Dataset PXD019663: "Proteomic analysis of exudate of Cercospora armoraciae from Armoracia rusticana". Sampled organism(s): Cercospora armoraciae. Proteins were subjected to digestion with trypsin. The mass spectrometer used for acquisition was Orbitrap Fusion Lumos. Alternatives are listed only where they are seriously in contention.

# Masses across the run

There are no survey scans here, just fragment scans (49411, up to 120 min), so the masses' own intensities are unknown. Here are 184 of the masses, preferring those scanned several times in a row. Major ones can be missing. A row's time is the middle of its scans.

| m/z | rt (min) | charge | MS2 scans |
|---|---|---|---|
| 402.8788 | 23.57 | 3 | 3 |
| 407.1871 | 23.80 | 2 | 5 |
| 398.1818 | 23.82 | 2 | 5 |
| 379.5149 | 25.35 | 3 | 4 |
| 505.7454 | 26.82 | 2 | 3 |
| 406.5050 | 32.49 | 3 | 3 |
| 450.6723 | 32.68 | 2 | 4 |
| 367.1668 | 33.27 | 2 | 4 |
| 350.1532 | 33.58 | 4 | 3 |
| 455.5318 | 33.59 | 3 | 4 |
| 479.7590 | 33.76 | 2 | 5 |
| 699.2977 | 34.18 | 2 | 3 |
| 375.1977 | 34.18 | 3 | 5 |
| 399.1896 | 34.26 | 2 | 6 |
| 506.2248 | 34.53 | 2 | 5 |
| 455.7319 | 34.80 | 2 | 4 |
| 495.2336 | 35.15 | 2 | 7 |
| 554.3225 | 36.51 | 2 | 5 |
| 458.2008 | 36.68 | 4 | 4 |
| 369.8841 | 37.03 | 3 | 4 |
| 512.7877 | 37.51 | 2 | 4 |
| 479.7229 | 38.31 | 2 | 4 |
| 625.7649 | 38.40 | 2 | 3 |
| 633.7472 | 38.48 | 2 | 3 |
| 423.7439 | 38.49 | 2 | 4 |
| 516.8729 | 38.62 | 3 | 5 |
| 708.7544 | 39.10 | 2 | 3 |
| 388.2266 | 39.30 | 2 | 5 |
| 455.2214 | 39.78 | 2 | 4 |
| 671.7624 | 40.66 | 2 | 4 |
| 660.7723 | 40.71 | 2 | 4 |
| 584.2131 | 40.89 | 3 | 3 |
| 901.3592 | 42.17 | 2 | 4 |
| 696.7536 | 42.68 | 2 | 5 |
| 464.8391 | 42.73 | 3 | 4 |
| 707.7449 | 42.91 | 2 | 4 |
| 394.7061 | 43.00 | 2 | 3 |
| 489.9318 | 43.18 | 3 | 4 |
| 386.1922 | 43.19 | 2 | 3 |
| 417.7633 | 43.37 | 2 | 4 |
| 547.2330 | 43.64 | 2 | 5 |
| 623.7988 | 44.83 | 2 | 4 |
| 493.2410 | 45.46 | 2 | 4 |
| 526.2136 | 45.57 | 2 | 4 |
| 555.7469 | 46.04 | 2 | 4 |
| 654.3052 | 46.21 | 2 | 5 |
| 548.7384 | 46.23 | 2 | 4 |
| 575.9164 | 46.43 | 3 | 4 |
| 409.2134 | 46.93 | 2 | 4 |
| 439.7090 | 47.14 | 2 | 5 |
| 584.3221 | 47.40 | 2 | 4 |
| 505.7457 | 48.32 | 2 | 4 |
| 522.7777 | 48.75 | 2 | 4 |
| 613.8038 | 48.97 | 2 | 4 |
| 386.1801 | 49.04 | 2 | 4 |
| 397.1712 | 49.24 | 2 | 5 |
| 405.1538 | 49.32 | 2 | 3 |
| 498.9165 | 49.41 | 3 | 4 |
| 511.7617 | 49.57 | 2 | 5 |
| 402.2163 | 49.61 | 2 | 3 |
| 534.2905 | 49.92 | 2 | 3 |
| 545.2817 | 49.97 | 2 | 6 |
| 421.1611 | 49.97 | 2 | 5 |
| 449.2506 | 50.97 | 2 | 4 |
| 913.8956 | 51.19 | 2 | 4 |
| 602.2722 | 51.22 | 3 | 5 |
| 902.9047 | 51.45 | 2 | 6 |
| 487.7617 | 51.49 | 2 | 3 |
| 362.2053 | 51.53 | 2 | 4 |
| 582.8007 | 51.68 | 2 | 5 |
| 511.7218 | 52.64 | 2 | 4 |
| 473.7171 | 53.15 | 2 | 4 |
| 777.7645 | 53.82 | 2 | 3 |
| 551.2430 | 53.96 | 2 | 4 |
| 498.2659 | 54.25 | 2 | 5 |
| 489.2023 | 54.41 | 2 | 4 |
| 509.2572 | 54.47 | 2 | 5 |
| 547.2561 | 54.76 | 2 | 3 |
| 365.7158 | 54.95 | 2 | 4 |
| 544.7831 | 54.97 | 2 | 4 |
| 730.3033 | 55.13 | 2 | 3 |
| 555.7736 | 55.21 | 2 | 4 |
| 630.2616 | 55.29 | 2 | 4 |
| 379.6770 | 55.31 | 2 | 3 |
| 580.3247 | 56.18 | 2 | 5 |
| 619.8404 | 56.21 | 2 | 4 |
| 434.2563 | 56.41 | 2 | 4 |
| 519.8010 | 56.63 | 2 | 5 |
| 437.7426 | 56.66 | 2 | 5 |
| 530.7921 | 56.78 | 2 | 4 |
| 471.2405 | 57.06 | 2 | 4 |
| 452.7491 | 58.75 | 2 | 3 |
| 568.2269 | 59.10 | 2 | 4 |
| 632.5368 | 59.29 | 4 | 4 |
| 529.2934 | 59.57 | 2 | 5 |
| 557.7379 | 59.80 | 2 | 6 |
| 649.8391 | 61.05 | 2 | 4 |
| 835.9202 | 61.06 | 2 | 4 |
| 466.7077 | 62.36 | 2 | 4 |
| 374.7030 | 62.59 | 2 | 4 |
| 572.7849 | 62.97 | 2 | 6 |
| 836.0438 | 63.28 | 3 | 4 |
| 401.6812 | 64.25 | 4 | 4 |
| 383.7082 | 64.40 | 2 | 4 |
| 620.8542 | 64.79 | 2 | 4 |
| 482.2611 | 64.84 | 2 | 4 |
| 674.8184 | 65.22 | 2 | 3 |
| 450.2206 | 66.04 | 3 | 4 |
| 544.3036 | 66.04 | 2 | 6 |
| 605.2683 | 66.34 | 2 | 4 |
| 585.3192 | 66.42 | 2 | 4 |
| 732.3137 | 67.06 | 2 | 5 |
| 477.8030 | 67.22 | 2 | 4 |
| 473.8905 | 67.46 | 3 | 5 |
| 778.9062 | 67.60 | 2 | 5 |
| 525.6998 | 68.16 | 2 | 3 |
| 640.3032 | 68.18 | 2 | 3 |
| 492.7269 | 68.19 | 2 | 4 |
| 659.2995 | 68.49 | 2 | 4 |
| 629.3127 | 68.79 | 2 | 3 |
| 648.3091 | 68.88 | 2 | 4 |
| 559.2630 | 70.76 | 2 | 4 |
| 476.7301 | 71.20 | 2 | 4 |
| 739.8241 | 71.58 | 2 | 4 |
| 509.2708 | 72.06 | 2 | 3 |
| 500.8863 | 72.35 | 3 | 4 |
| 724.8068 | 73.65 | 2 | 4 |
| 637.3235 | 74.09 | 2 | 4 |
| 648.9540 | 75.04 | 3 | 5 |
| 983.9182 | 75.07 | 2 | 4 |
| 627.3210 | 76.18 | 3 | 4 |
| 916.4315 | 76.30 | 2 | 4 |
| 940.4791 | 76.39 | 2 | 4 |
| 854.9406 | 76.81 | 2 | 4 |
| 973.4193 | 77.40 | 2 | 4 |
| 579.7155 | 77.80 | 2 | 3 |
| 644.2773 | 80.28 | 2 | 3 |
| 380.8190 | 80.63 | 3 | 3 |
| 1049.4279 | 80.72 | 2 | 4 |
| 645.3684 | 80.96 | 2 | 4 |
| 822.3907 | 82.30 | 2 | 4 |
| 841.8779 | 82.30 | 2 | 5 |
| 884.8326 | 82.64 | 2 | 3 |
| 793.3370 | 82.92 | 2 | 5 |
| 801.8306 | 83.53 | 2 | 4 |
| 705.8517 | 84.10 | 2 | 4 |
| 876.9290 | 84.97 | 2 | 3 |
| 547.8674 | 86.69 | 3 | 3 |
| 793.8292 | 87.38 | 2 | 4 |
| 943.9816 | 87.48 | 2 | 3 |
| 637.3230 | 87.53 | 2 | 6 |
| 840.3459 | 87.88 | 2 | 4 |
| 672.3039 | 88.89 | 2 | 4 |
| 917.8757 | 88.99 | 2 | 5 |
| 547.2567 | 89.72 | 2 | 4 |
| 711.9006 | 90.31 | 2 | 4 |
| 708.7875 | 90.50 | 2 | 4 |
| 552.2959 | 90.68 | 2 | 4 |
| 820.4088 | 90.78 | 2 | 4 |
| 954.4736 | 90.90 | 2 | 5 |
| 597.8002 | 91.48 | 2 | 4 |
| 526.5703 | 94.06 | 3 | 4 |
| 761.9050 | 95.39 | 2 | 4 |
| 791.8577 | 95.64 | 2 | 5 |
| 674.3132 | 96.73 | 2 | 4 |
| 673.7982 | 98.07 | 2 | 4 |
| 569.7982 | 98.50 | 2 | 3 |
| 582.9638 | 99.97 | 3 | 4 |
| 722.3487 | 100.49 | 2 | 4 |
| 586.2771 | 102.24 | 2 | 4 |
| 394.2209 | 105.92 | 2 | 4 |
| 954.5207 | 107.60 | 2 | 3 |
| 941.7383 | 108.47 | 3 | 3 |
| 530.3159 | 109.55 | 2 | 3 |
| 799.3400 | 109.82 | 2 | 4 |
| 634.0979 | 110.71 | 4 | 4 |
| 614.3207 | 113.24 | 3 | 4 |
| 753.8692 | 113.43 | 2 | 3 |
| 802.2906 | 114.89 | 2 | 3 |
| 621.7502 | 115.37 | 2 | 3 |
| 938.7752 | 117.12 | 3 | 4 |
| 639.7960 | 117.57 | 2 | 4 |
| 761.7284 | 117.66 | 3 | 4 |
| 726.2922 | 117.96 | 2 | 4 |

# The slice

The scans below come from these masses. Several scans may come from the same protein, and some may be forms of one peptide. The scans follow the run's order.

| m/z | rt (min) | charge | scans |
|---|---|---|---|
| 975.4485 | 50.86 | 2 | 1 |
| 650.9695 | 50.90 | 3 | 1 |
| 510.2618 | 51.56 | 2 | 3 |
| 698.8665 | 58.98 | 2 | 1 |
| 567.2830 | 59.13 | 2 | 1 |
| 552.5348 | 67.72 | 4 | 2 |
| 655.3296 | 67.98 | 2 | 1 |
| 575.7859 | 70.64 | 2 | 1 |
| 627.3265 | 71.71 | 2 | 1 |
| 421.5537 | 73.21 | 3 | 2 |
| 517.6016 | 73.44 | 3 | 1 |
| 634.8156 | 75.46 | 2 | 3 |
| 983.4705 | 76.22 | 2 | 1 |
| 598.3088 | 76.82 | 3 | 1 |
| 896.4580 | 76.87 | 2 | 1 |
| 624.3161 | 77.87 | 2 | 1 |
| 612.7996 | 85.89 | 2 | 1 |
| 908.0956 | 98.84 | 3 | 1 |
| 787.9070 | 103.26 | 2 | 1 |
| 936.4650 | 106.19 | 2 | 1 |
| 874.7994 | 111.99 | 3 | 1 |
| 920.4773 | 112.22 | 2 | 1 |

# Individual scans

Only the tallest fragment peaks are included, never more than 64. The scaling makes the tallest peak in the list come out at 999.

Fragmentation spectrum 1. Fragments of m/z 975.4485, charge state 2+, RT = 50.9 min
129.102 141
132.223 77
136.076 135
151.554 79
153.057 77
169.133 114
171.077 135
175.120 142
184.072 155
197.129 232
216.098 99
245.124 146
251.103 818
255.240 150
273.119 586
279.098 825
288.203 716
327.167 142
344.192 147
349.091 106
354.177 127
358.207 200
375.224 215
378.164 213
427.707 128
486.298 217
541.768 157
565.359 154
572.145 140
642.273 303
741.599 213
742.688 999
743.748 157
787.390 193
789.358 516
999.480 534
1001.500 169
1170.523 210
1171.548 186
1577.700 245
Peaks accounted for: {"y3": 358.207, "y4": 486.298, "y7": 787.390, "y9": 999.480, "y11": 1170.523, "b2": 279.098, "b3": 378.164, "y1-H2O": 129.102, "a2": 251.103, "internal PDGEDK": 642.273, "Y immonium": 136.076}
Peptide matches:
* DYVSSQVGNPDGEDKPNK at M+1	strong

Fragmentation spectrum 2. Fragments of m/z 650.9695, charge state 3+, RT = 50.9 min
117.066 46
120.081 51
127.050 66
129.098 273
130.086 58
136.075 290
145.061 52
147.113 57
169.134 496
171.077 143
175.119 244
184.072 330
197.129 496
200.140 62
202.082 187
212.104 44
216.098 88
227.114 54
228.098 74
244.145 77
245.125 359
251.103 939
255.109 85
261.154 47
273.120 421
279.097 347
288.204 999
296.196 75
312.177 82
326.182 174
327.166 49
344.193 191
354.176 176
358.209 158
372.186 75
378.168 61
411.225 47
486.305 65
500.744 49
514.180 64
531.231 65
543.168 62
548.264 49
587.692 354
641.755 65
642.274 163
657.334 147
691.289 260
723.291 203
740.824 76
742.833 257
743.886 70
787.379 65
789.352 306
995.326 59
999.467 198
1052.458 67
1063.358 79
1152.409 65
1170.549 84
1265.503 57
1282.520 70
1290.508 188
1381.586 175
Peaks accounted for: {"y1": 147.113, "y2": 261.154, "y3": 358.209, "y4": 486.305, "y7": 787.379, "y9": 999.467, "y11": 1170.549, "b2": 279.097, "b3": 378.168, "y1-NH3": 130.086, "y10-H2O²⁺": 548.264, "a2": 251.103, "internal SQVG": 372.186, "internal PDGED": 514.180, "internal PDGEDK": 642.274, "Y immonium": 136.075}
Peptide matches:
* DYVSSQVGNPDGEDKPNK at M+2	strong

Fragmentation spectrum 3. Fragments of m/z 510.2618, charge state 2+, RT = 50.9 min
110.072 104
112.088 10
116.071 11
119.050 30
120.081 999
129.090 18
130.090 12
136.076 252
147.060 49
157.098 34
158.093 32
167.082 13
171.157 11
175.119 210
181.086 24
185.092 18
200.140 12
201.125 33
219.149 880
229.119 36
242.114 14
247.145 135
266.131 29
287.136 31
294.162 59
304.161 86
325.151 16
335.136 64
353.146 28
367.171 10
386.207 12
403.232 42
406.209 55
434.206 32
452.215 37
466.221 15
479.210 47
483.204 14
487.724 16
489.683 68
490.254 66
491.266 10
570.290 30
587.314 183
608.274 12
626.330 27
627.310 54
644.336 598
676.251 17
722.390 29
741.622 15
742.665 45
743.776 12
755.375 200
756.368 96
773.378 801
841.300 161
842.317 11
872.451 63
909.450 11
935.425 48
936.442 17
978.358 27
Peaks accounted for: {"y1": 175.119, "y2": 304.161, "y3": 403.232, "y5": 587.314, "y5²⁺": 294.162, "y6": 644.336, "y7": 773.378, "y8": 872.451, "b2": 247.145, "y1-NH3": 158.093, "y2-NH3": 287.136, "y3-NH3": 386.207, "y5-NH3": 570.290, "y6-H2O": 626.330, "y6-NH3": 627.310, "y7-H2O": 755.375, "a2": 219.149, "internal PS-CO": 157.098, "internal PS-H2O": 167.082, "internal PS": 185.092, "internal VE-CO": 201.125, "internal VE": 229.119, "internal GPS": 242.114, "R-NH3 immonium": 112.088, "F immonium": 120.081}
Peptide matches:
* FVEGPSVER	very strong

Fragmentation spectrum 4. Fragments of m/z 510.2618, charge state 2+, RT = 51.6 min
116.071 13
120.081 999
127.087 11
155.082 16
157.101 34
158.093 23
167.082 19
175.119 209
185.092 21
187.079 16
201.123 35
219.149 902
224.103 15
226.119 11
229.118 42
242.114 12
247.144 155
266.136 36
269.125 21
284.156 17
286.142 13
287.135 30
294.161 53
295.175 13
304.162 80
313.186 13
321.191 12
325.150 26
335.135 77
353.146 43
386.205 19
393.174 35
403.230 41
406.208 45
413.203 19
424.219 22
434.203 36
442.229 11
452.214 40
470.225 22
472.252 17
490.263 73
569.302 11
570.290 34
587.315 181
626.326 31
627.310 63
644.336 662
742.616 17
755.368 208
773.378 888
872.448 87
Same precursor as scan 3. Shared peaks include that scan's y1, y2, y3, y5, y5²⁺, y6, y7 and y8.
Peaks accounted for: {"y1": 175.119, "y2": 304.162, "y3": 403.230, "y4": 490.263, "y5": 587.315, "y5²⁺": 294.161, "y6": 644.336, "y7": 773.378, "y8": 872.448, "b2": 247.144, "y1-NH3": 158.093, "y2-NH3": 287.135, "y3-NH3": 386.205, "y4-H2O": 472.252, "y5-H2O": 569.302, "y5-NH3": 570.290, "y6-H2O": 626.326, "y6-NH3": 627.310, "y7-H2O": 755.368, "a2": 219.149, "internal GP-CO": 127.087, "internal GP": 155.082, "internal PS-H2O": 167.082, "internal PS": 185.092, "internal VE-CO": 201.123, "internal GPS-H2O": 224.103, "internal VE": 229.118, "internal GPS": 242.114, "internal VEG": 286.142, "internal PSVE": 413.203, "F immonium": 120.081}
Peptide matches:
* FVEGPSVER	very strong

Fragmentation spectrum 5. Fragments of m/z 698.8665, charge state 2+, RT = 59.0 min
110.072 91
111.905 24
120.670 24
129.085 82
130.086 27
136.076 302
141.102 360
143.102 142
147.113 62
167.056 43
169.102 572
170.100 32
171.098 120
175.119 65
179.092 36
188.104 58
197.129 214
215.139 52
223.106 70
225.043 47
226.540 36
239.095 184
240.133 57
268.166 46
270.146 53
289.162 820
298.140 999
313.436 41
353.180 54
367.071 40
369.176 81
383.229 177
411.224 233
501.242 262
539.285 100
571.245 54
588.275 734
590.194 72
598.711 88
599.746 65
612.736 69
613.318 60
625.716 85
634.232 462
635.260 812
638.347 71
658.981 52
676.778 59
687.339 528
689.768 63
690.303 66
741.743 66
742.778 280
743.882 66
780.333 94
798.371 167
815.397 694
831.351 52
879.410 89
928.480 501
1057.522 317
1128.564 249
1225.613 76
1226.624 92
Peaks accounted for: {"y1": 175.119, "y2": 289.162, "y4": 501.242, "y5": 588.275, "y6": 687.339, "y7": 815.397, "y8": 928.480, "y9": 1057.522, "y10": 1128.564, "y11": 1225.613, "y11²⁺": 613.318, "b3": 268.166, "y5-NH3": 571.245, "y7-NH3": 798.371, "internal APA": 240.133, "internal PAE": 298.140, "internal APAE": 369.176, "internal PAEI": 411.224, "internal PAEIQ": 539.285, "internal PAEIQV": 638.347, "y11 iso1": 1226.624}
Peptide matches:
* VAPAEIQVSPDNR at M+1	very strong

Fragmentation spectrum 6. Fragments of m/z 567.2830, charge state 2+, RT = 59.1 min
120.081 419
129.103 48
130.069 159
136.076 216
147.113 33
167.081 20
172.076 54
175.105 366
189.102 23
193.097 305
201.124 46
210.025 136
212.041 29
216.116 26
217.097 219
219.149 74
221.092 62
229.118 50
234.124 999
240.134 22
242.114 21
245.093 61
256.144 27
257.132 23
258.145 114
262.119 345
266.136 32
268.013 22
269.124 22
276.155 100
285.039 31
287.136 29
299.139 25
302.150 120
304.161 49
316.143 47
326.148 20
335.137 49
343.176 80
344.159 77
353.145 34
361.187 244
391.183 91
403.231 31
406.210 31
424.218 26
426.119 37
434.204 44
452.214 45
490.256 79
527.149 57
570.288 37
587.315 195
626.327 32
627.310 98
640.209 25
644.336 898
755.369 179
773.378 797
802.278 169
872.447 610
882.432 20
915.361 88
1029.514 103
Against scan 3, this peptide measures about 114.04 Da heavier. The peaks in common include scan 3's y2, y3, y5, y6, y7 and y8. Shifted by that mass: that scan's b2 to 361.187 (b3 here).
Peaks accounted for: {"y2": 304.161, "y3": 403.231, "y5": 587.315, "y6": 644.336, "y7": 773.378, "y8": 872.447, "b2": 262.119, "b3": 361.187, "y2-NH3": 287.136, "y5-NH3": 570.288, "y6-H2O": 626.327, "y6-NH3": 627.310, "y7-H2O": 755.369, "b2-NH3": 245.093, "b3-H2O": 343.176, "b3-NH3": 344.159, "a2": 234.124, "internal VE-CO": 201.124, "internal VE": 229.118, "internal GPS": 242.114, "F immonium": 120.081}
Peptide matches:
* NFVEGPSVER	very strong

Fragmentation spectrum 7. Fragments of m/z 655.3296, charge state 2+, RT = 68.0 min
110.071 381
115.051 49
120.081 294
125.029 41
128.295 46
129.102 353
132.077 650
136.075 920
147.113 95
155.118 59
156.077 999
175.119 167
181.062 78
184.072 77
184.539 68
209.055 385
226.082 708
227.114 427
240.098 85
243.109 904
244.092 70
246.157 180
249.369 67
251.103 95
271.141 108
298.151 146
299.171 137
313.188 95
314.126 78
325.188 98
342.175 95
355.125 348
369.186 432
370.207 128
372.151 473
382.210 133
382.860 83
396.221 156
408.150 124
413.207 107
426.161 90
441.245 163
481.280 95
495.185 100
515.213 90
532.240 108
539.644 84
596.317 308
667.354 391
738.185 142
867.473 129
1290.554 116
Peaks accounted for: {"y1": 156.077, "y2": 227.114, "y3": 298.151, "y4": 369.186, "y7": 596.317, "y8": 667.354, "y10": 867.473, "b2": 243.109, "b3": 372.151, "b2-NH3": 226.082, "b3-NH3": 355.125, "b4-NH3": 426.161, "internal AGAV": 299.171, "internal IAGA": 313.188, "H immonium": 110.071}
Peptide matches:
* NQEASIAGAVAAAH	very strong

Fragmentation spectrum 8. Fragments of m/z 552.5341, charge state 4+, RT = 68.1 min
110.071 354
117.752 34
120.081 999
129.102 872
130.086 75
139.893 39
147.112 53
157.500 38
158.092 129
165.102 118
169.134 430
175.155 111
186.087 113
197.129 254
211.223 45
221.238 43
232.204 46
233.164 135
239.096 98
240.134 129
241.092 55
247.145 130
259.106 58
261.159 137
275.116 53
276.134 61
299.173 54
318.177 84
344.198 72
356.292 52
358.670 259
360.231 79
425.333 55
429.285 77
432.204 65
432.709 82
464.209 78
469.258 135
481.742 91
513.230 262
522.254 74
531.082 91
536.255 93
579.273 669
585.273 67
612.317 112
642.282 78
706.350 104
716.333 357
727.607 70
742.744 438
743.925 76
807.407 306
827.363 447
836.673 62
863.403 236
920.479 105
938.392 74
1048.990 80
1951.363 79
Peaks accounted for: {"y1": 147.112, "y6": 522.254, "y7": 579.273, "y8": 716.333, "y8²⁺": 358.670, "y9": 863.403, "y9²⁺": 432.204, "y10²⁺": 481.742, "y1-H2O": 129.102, "y1-NH3": 130.086, "b5-H2O": 513.230, "internal GGSG": 259.106, "internal PVF": 344.198, "internal VFL": 360.231, "H immonium": 110.071, "F immonium": 120.081, "y9²⁺ iso1": 432.709}
Peptide matches:
* EGTKDEKPVFLVFHGGSGSSK at M+1	strong

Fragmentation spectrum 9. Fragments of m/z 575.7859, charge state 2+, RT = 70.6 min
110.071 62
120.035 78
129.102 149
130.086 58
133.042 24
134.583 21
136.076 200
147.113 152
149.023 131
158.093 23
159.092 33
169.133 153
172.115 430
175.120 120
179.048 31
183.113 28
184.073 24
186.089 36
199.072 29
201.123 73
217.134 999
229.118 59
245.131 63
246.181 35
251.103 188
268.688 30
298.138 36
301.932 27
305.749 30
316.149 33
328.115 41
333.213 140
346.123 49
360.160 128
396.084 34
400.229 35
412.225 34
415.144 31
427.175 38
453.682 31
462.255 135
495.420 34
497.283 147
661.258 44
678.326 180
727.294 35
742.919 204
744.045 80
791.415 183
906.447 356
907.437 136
Peaks accounted for: {"y1": 147.113, "y2": 246.181, "y3": 333.213, "y4": 462.255, "y6": 678.326, "y7": 791.415, "y8": 906.447, "b2": 245.131, "b3": 360.160, "y1-H2O": 129.102, "y1-NH3": 130.086, "a2": 217.134, "internal LS-H2O": 183.113, "internal LS": 201.123, "internal ID": 229.118, "internal DLS-H2O": 298.138, "internal DLS": 316.149, "internal SEE-H2O": 328.115, "internal SEE": 346.123}
Peptide matches:
* MIDLSEESVK	very strong

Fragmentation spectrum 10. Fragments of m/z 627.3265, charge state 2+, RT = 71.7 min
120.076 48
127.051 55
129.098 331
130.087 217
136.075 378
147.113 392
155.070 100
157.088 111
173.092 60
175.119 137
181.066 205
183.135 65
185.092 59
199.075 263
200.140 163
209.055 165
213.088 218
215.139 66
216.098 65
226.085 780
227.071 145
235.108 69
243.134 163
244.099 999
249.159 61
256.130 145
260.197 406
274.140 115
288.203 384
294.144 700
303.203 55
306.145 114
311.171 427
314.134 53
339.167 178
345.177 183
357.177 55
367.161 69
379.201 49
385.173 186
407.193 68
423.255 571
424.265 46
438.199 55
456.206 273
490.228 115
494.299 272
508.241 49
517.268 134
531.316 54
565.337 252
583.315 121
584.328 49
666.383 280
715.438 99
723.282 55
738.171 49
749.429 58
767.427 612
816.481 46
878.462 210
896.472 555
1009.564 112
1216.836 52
Peaks accounted for: {"y1": 147.113, "y2": 260.197, "y3": 423.255, "y4": 494.299, "y5": 565.337, "y6": 666.383, "y7": 767.427, "y8": 896.472, "y9": 1009.564, "b3": 357.177, "y1-NH3": 130.087, "y7-H2O": 749.429, "y8-H2O": 878.462, "b2-H2O": 226.085, "b3-H2O": 339.167, "a2": 216.098, "internal TA": 173.092, "internal IE-CO": 215.139, "internal AY": 235.108, "internal IE": 243.134, "internal TTA-H2O": 256.130, "internal TTA": 274.140, "internal AAY": 306.145, "internal TTAA": 345.177, "internal TAAY": 407.193, "Y immonium": 136.075}
Peptide matches:
* ENIETTAAYLK at M+1	very strong

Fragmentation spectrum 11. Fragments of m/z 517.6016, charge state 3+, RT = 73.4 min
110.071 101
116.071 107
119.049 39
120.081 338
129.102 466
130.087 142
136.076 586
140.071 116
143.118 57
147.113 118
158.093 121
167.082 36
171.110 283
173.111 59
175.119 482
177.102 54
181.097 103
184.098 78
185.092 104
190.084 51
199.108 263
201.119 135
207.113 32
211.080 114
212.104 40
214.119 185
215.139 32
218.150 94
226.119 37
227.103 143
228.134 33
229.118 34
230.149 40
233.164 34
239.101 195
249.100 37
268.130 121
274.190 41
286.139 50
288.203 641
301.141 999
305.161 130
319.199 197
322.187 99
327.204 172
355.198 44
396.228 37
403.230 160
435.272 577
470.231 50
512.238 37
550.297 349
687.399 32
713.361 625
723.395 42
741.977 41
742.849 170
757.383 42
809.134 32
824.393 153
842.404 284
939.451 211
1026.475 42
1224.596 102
Peaks accounted for: {"y1": 175.119, "y2": 322.187, "y3": 435.272, "y4": 550.297, "y5": 713.361, "y6": 842.404, "y7": 939.451, "y7²⁺": 470.231, "y10": 1224.596, "b2": 199.108, "b3": 327.204, "b7²⁺": 355.198, "y1-NH3": 158.093, "y2-NH3": 305.161, "y6-H2O": 824.393, "b2-H2O": 181.097, "a2": 171.110, "internal SP-H2O": 167.082, "internal SP": 185.092, "internal PE": 227.103, "internal DL": 229.118, "internal TK": 230.149, "internal PTS-H2O": 268.130, "internal PTS": 286.139, "internal PTSPE": 512.238, "F immonium": 120.081, "Y immonium": 136.076}
Peptide matches:
* PTKPTSPEYDLFR	very strong

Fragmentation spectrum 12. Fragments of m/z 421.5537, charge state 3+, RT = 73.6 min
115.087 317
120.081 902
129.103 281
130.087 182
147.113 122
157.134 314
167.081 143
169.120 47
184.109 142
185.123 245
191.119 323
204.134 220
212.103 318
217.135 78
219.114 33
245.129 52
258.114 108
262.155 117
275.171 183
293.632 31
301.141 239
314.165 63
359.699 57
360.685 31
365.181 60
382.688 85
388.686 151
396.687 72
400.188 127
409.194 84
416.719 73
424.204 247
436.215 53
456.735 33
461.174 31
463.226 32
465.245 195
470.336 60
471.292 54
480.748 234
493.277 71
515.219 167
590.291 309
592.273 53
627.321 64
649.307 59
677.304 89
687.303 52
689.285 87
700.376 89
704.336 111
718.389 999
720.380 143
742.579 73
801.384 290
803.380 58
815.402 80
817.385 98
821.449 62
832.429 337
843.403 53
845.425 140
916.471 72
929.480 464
Peaks accounted for: none made
Peptide matches: unidentified

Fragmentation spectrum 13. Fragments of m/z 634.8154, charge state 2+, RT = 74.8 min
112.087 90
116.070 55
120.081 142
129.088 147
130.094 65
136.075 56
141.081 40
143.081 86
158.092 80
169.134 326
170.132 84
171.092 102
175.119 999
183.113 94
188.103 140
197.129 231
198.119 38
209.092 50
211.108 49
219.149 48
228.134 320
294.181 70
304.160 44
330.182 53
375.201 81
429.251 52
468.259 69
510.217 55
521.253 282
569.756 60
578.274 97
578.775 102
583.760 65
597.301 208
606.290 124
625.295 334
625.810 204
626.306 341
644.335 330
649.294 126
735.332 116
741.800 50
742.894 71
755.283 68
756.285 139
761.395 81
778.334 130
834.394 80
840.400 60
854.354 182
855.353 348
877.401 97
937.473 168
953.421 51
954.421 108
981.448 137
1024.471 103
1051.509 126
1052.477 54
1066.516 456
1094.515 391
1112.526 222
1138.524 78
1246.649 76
Compared with scan 3, this peptide measures about 249.11 Da heavier. Shared peaks include scan 3's y1, y2 and y6.
Peaks accounted for: {"y1": 175.119, "y2": 304.160, "y6": 644.335, "y9²⁺": 521.253, "y10²⁺": 578.274, "b2": 228.134, "b3": 375.201, "b5": 625.295, "b10": 1094.515, "y1-NH3": 158.092, "y7-NH3": 778.334, "y8-NH3": 877.401, "y9-NH3": 1024.471, "y10-NH3": 1138.524, "y10-NH3²⁺": 569.756, "b2-NH3": 211.108, "a5": 597.301, "a10": 1066.516, "p-H2O²⁺": 625.810, "p-NH3²⁺": 626.306, "R-NH3 immonium": 112.087, "F immonium": 120.081, "y10²⁺ iso1": 578.775}
Peptide matches:
* LNFVEGPSVER with a sodium ion in place of a proton (+21.982 Da) (unlocalised)	strong

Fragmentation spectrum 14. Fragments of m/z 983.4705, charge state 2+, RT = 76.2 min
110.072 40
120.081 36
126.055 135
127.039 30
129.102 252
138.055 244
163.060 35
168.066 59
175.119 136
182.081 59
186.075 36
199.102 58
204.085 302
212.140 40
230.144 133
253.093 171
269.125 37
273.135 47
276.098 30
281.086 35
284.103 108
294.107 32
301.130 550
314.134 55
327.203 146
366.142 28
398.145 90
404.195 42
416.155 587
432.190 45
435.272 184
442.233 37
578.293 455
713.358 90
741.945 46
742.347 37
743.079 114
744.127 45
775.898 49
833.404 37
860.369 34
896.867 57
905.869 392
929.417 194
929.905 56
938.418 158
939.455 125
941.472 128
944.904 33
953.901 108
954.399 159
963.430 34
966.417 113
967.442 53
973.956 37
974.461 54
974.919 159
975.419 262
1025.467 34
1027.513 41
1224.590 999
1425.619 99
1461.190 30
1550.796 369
Compared with scan 11, this peptide measures about 415.14 Da heavier. Recurring here: scan 11's y1, y3, y5, y7 and y10. Shifted by that mass: that scan's b3 to 742.347 (b6 here).
Peaks accounted for: {"y1": 175.119, "y3": 435.272, "y5": 713.358, "y7": 939.455, "y10": 1224.590, "y13": 1550.796, "y13²⁺": 775.898, "y14²⁺": 833.404, "b2": 301.130, "b3": 416.155, "b6": 742.347, "b3-H2O": 398.145, "a2": 273.135, "p-H2O²⁺": 974.461, "internal HD": 253.093, "internal DPT": 314.134, "internal PTK": 327.203, "internal DPTK": 442.233, "H immonium": 110.072, "F immonium": 120.081}
Peptide matches:
* YHDPTKPTSPEYDLFR	strong

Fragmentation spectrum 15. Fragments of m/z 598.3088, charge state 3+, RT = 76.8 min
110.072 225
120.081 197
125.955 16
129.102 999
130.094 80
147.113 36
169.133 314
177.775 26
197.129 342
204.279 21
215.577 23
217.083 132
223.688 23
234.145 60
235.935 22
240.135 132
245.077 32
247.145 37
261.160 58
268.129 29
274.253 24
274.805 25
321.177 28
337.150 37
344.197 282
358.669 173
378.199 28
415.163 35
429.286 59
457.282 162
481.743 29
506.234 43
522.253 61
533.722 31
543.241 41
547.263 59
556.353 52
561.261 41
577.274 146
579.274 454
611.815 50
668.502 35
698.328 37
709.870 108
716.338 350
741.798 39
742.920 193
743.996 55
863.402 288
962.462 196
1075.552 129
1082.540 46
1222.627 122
Peaks accounted for: {"y1": 147.113, "y2": 234.145, "y3": 321.177, "y4": 378.199, "y6": 522.253, "y7": 579.274, "y8": 716.338, "y8²⁺": 358.669, "y9": 863.402, "y10": 962.462, "y10²⁺": 481.743, "y11": 1075.552, "y12": 1222.627, "y12²⁺": 611.815, "y14²⁺": 709.870, "b2": 245.077, "y1-H2O": 129.102, "y7-H2O": 561.261, "y8-H2O": 698.328, "a2": 217.083, "internal PV-CO": 169.133, "internal PV": 197.129, "internal VF": 247.145, "internal FL": 261.160, "internal PVF": 344.197, "internal PVFL": 457.282, "internal PVFLV": 556.353, "H immonium": 110.072, "F immonium": 120.081}
Peptide matches:
* DEKPVFLVFHGGSGSSK at M+2	very strong

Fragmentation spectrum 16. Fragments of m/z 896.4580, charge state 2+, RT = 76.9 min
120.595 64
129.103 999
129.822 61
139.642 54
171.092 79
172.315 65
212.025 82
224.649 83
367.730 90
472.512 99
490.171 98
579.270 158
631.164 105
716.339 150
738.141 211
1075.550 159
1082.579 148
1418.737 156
Peaks accounted for: {"y7": 579.270, "y8": 716.339, "y11": 1075.550, "y14": 1418.737, "y1-H2O": 129.103}
Peptide matches:
* DEKPVFLVFHGGSGSSK at M+1	strong

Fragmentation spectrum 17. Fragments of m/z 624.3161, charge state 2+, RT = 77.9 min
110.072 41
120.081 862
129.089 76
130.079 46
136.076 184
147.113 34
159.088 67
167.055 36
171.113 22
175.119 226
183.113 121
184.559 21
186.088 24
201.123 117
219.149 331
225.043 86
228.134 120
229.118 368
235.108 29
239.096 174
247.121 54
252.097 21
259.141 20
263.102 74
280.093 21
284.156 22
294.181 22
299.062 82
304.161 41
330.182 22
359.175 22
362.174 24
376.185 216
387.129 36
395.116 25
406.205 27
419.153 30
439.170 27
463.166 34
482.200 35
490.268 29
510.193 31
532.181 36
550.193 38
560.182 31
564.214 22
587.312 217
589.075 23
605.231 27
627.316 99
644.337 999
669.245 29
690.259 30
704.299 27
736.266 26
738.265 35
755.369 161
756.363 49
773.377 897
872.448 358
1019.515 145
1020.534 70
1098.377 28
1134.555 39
Compared with scan 13, this peptide measures about 21.00 Da lighter. The peaks in common include scan 13's y1, y2 and y6.
Peaks accounted for: {"y1": 175.119, "y2": 304.161, "y4": 490.268, "y5": 587.312, "y6": 644.337, "y7": 773.377, "y8": 872.448, "y9": 1019.515, "y10": 1134.555, "b2": 229.118, "b3": 376.185, "y6-NH3": 627.316, "y7-H2O": 755.369, "y7-NH3": 756.363, "a2": 201.123, "internal N(+0.98)F-CO": 235.108, "internal N(+0.98)F": 263.102, "internal N(+0.98)FV": 362.174, "F immonium": 120.081}
Peptide matches:
* LN(+0.98)FVEGPSVER	very strong

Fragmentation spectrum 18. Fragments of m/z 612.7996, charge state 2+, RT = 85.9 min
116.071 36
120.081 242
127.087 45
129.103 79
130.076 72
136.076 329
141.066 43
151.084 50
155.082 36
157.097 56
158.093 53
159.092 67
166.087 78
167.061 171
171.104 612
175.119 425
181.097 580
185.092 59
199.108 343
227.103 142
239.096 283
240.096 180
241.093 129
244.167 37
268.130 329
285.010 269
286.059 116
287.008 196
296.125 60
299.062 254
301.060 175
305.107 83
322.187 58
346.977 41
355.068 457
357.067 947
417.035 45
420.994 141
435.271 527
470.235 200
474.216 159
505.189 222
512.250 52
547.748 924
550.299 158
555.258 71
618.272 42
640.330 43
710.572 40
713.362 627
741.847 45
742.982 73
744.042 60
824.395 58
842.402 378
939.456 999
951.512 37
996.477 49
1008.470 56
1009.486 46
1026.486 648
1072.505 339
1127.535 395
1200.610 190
Against scan 11, this peptide measures about 326.20 Da lighter. The peaks in common include scan 11's y1, y2, y3, y4, y5, y6, y7 and y7²⁺.
Peaks accounted for: {"y1": 175.119, "y2": 322.187, "y3": 435.271, "y4": 550.299, "y5": 713.362, "y6": 842.402, "y7": 939.456, "y7²⁺": 470.235, "y8": 1026.486, "y9": 1127.535, "b2": 199.108, "y1-NH3": 158.093, "y6-H2O": 824.395, "y8-H2O": 1008.470, "b2-H2O": 181.097, "b3-H2O": 268.130, "internal SP-CO": 157.097, "internal SP": 185.092, "internal PE": 227.103, "internal PEYD": 505.189, "F immonium": 120.081, "Y immonium": 136.076}
Peptide matches:
* PTSPEYDLFR	very strong

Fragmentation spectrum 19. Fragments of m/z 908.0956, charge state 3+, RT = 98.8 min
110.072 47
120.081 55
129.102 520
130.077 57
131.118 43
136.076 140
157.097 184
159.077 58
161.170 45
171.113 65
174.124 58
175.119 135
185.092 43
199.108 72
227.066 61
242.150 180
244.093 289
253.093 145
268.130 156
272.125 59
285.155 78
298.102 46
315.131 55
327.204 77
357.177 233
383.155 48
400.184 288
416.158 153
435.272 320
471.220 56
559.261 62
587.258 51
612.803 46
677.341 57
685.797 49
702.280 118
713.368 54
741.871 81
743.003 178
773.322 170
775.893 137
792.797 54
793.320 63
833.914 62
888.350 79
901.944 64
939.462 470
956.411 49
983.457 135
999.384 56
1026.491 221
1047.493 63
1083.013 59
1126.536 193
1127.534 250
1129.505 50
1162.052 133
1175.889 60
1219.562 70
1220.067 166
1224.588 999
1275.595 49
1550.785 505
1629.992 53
Compared with scan 14, this peptide measures about 756.34 Da heavier. The peaks in common include that scan's y1, y3, y5, y7, y10, y13 and y13²⁺.
Peaks accounted for: {"y1": 175.119, "y3": 435.272, "y5": 713.368, "y7": 939.462, "y8": 1026.491, "y9": 1127.534, "y10": 1224.588, "y10²⁺": 612.803, "y13": 1550.785, "y13²⁺": 775.893, "y15²⁺": 901.944, "y16²⁺": 983.457, "y17²⁺": 1047.493, "y18²⁺": 1083.013, "y19²⁺": 1126.536, "y20²⁺": 1162.052, "y21²⁺": 1219.562, "b1": 157.097, "b2": 285.155, "b3": 400.184, "b4": 471.220, "b12²⁺": 685.797, "b2-NH3": 268.130, "b3-NH3": 383.155, "a1": 129.102, "internal AS": 159.077, "internal PT-CO": 171.113, "internal SP": 185.092, "internal PT": 199.108, "internal QD": 244.093, "internal HD": 253.093, "internal QDA": 315.131, "internal PTK": 327.204, "internal YHD": 416.158, "H immonium": 110.072, "F immonium": 120.081, "Y immonium": 136.076, "y21²⁺ iso1": 1220.067}
Peptide matches:
* (+43.01)-LQDASAQYHDPTKPTSPEYDLFR	strong

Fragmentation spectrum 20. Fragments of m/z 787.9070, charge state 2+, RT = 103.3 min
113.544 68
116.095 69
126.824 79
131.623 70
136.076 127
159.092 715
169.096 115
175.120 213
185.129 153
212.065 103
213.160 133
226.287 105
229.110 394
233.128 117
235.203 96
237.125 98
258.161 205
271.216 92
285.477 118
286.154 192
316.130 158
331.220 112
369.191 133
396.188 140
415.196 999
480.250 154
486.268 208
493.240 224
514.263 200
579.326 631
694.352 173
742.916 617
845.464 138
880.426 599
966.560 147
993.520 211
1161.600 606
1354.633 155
Peaks accounted for: {"y1": 175.120, "y4": 480.250, "y5": 579.326, "y6": 694.352, "y7": 880.426, "y8": 993.520, "y10": 1161.600, "b2": 185.129, "b4-NH3": 396.188, "b5-NH3": 493.240, "internal PA": 169.096, "internal LWD": 415.196, "internal LWDV": 514.263, "Y immonium": 136.076, "W immonium": 159.092}
Peptide matches:
* LANNPALWDVAAYR at M+1	strong

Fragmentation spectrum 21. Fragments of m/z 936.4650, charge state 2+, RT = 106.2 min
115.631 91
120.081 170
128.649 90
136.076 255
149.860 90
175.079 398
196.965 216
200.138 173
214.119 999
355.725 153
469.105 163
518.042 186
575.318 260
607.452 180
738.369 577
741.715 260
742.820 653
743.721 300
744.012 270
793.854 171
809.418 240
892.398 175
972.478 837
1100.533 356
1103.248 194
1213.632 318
Peaks accounted for: {"y5": 575.318, "y6": 738.369, "y7": 809.418, "y8": 972.478, "y9": 1100.533, "y10": 1213.632, "b2": 214.119, "Y immonium": 136.076}
Peptide matches:
* VNLDTDLQYAYTEGIR at M+1	strong

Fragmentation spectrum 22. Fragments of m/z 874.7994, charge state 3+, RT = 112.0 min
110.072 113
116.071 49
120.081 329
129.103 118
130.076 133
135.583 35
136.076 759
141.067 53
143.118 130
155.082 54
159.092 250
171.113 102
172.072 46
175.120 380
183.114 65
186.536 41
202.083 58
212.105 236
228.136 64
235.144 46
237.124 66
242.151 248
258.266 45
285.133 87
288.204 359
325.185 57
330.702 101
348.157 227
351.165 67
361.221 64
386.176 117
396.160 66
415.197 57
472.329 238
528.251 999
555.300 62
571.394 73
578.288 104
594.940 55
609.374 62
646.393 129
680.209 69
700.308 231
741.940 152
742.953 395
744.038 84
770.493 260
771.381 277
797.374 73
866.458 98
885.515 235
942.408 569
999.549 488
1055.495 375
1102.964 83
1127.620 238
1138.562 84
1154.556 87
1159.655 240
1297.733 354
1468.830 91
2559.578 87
Peaks accounted for: {"y1": 175.120, "y2": 288.204, "y4": 472.329, "y5": 571.394, "y7": 770.493, "y8": 885.515, "y9": 999.549, "y10": 1127.620, "y12": 1297.733, "b2": 285.133, "b6": 700.308, "b7²⁺": 386.176, "b9": 942.408, "b10": 1055.495, "b10²⁺": 528.251, "b11": 1154.556, "internal VA-CO": 143.118, "internal VA": 171.113, "internal GN": 172.072, "internal NL": 228.136, "internal LQ": 242.151, "H immonium": 110.072, "F immonium": 120.081}
Peptide matches:
* HFETNAAGNLVAVGLQNDQAVAILR at M+1	very strong

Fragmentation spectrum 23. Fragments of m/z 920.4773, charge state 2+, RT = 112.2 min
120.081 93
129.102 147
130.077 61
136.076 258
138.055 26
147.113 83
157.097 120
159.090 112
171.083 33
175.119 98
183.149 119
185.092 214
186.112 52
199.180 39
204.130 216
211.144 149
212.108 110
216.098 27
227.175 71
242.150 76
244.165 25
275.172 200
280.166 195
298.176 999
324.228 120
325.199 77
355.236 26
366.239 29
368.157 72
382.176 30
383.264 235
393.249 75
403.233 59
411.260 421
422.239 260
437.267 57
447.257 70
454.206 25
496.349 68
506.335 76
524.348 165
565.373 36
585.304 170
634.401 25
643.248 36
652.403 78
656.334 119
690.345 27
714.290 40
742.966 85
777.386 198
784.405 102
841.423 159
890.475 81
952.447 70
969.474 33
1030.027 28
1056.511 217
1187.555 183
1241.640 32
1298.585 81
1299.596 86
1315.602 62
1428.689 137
Peaks accounted for: {"y1": 147.113, "y2": 204.130, "y3": 275.172, "y4": 422.239, "y5": 585.304, "y6": 656.334, "y8": 784.405, "y9": 841.423, "y10": 969.474, "y11": 1056.511, "y12": 1187.555, "y13": 1315.602, "y14": 1428.689, "b2": 185.092, "b3": 298.176, "b4": 411.260, "b5": 524.348, "b6": 652.403, "y1-H2O": 129.102, "y10-NH3": 952.447, "y13-NH3": 1298.585, "b3-H2O": 280.166, "b4-H2O": 393.249, "b5-H2O": 506.335, "b6-H2O": 634.401, "a2": 157.097, "a4": 383.264, "a5": 496.349, "internal PL-CO": 183.149, "internal LI-CO": 199.180, "internal PL": 211.144, "internal SQ": 216.098, "internal LI": 227.175, "internal LQ": 242.150, "internal PLI": 324.228, "internal ILQ": 355.236, "internal AYF": 382.176, "internal PLILQ": 565.373, "F immonium": 120.081, "Y immonium": 136.076, "y13-NH3 iso1": 1299.596}
Peptide matches:
* SPLILQMSQGGAAYFAGK at M+1	very strong

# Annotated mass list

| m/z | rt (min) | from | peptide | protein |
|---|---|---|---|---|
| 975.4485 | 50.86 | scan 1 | DYVSSQVGNPDGEDKPNK at M+1 | Fructose-bisphosphate aldolase (A0A9P3FB17) |
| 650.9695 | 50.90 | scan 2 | DYVSSQVGNPDGEDKPNK at M+2 | Fructose-bisphosphate aldolase (A0A9P3FB17) |
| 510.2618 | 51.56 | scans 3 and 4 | FVEGPSVER | FAD/NAD(P)-binding domain-containing protein (A0A2G5IB34) |
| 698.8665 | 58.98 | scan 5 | VAPAEIQVSPDNR at M+1 | 6-phosphogluconolactonase (A0A9P3CCW7) |
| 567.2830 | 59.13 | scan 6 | NFVEGPSVER | FAD/NAD(P)-binding domain-containing protein (A0A2G5IB34) |
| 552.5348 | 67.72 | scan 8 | EGTKDEKPVFLVFHGGSGSSK at M+1 | Fructose-bisphosphate aldolase (A0A9P3FB17) |
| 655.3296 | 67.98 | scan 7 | NQEASIAGAVAAAH | Fructose-bisphosphate aldolase (A0A9P3FB17) |
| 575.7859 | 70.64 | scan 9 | MIDLSEESVK | Fructose-bisphosphate aldolase (A0A9P3FB17) |
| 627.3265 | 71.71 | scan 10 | ENIETTAAYLK at M+1 | Fructose-bisphosphate aldolase (A0A9P3FB17) |
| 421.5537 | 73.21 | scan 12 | unassigned | - |
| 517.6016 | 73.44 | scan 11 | PTKPTSPEYDLFR | FAD/NAD(P)-binding domain-containing protein (A0A2G5IB34) |
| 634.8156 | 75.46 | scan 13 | LNFVEGPSVER and a sodium ion in place of a proton (+21.982 Da), position not fixed by the fragments | FAD/NAD(P)-binding domain-containing protein (A0A2G5IB34) |
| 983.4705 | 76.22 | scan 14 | YHDPTKPTSPEYDLFR | FAD/NAD(P)-binding domain-containing protein (A0A2G5IB34) |
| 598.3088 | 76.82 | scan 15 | DEKPVFLVFHGGSGSSK at M+2 | Fructose-bisphosphate aldolase (A0A9P3FB17) |
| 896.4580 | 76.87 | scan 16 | DEKPVFLVFHGGSGSSK at M+1 | Fructose-bisphosphate aldolase (A0A9P3FB17) |
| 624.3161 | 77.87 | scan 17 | LN(+0.98)FVEGPSVER | FAD/NAD(P)-binding domain-containing protein (A0A2G5IB34) |
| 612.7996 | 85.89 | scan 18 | PTSPEYDLFR | FAD/NAD(P)-binding domain-containing protein (A0A2G5IB34) |
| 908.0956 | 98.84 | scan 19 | (+43.01)-LQDASAQYHDPTKPTSPEYDLFR | FAD/NAD(P)-binding domain-containing protein (A0A2G5IB34) |
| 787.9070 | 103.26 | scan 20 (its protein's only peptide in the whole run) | LANNPALWDVAAYR at M+1 | glutamine--tRNA ligase (A0A9P3FBI2) (rests on one peptide) |
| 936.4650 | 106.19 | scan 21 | VNLDTDLQYAYTEGIR at M+1 | Fructose-bisphosphate aldolase (A0A9P3FB17) |
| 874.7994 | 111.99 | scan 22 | HFETNAAGNLVAVGLQNDQAVAILR at M+1 | 6-phosphogluconolactonase (A0A9P3CCW7) |
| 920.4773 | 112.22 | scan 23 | SPLILQMSQGGAAYFAGK at M+1 | Fructose-bisphosphate aldolase (A0A9P3FB17) |

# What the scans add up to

- Scans 1, 2, 7, 8, 9, 10, 15, 16, 21 and 23: 8 peptides of Fructose-bisphosphate aldolase (CKM354_000050000, A0A9P3FB17, Cercospora kikuchii). These scans cover residues 55-72, 78-91, 142-162, 252-272, 286-301 and 309-326 of its 359 residues.
- Scans 3, 4, 6, 11, 13, 14, 17, 18 and 19: 7 peptides of FAD/NAD(P)-binding domain-containing protein (CB0940_00759, A0A2G5IB34, Cercospora beticola). These scans cover residues 257-290 of its 411 residues.
- Scans 5 and 22: 2 peptides of 6-phosphogluconolactonase (CKM354_000151400, A0A9P3CCW7, Cercospora kikuchii). These scans cover residues 275-287 and 338-362 of its 405 residues.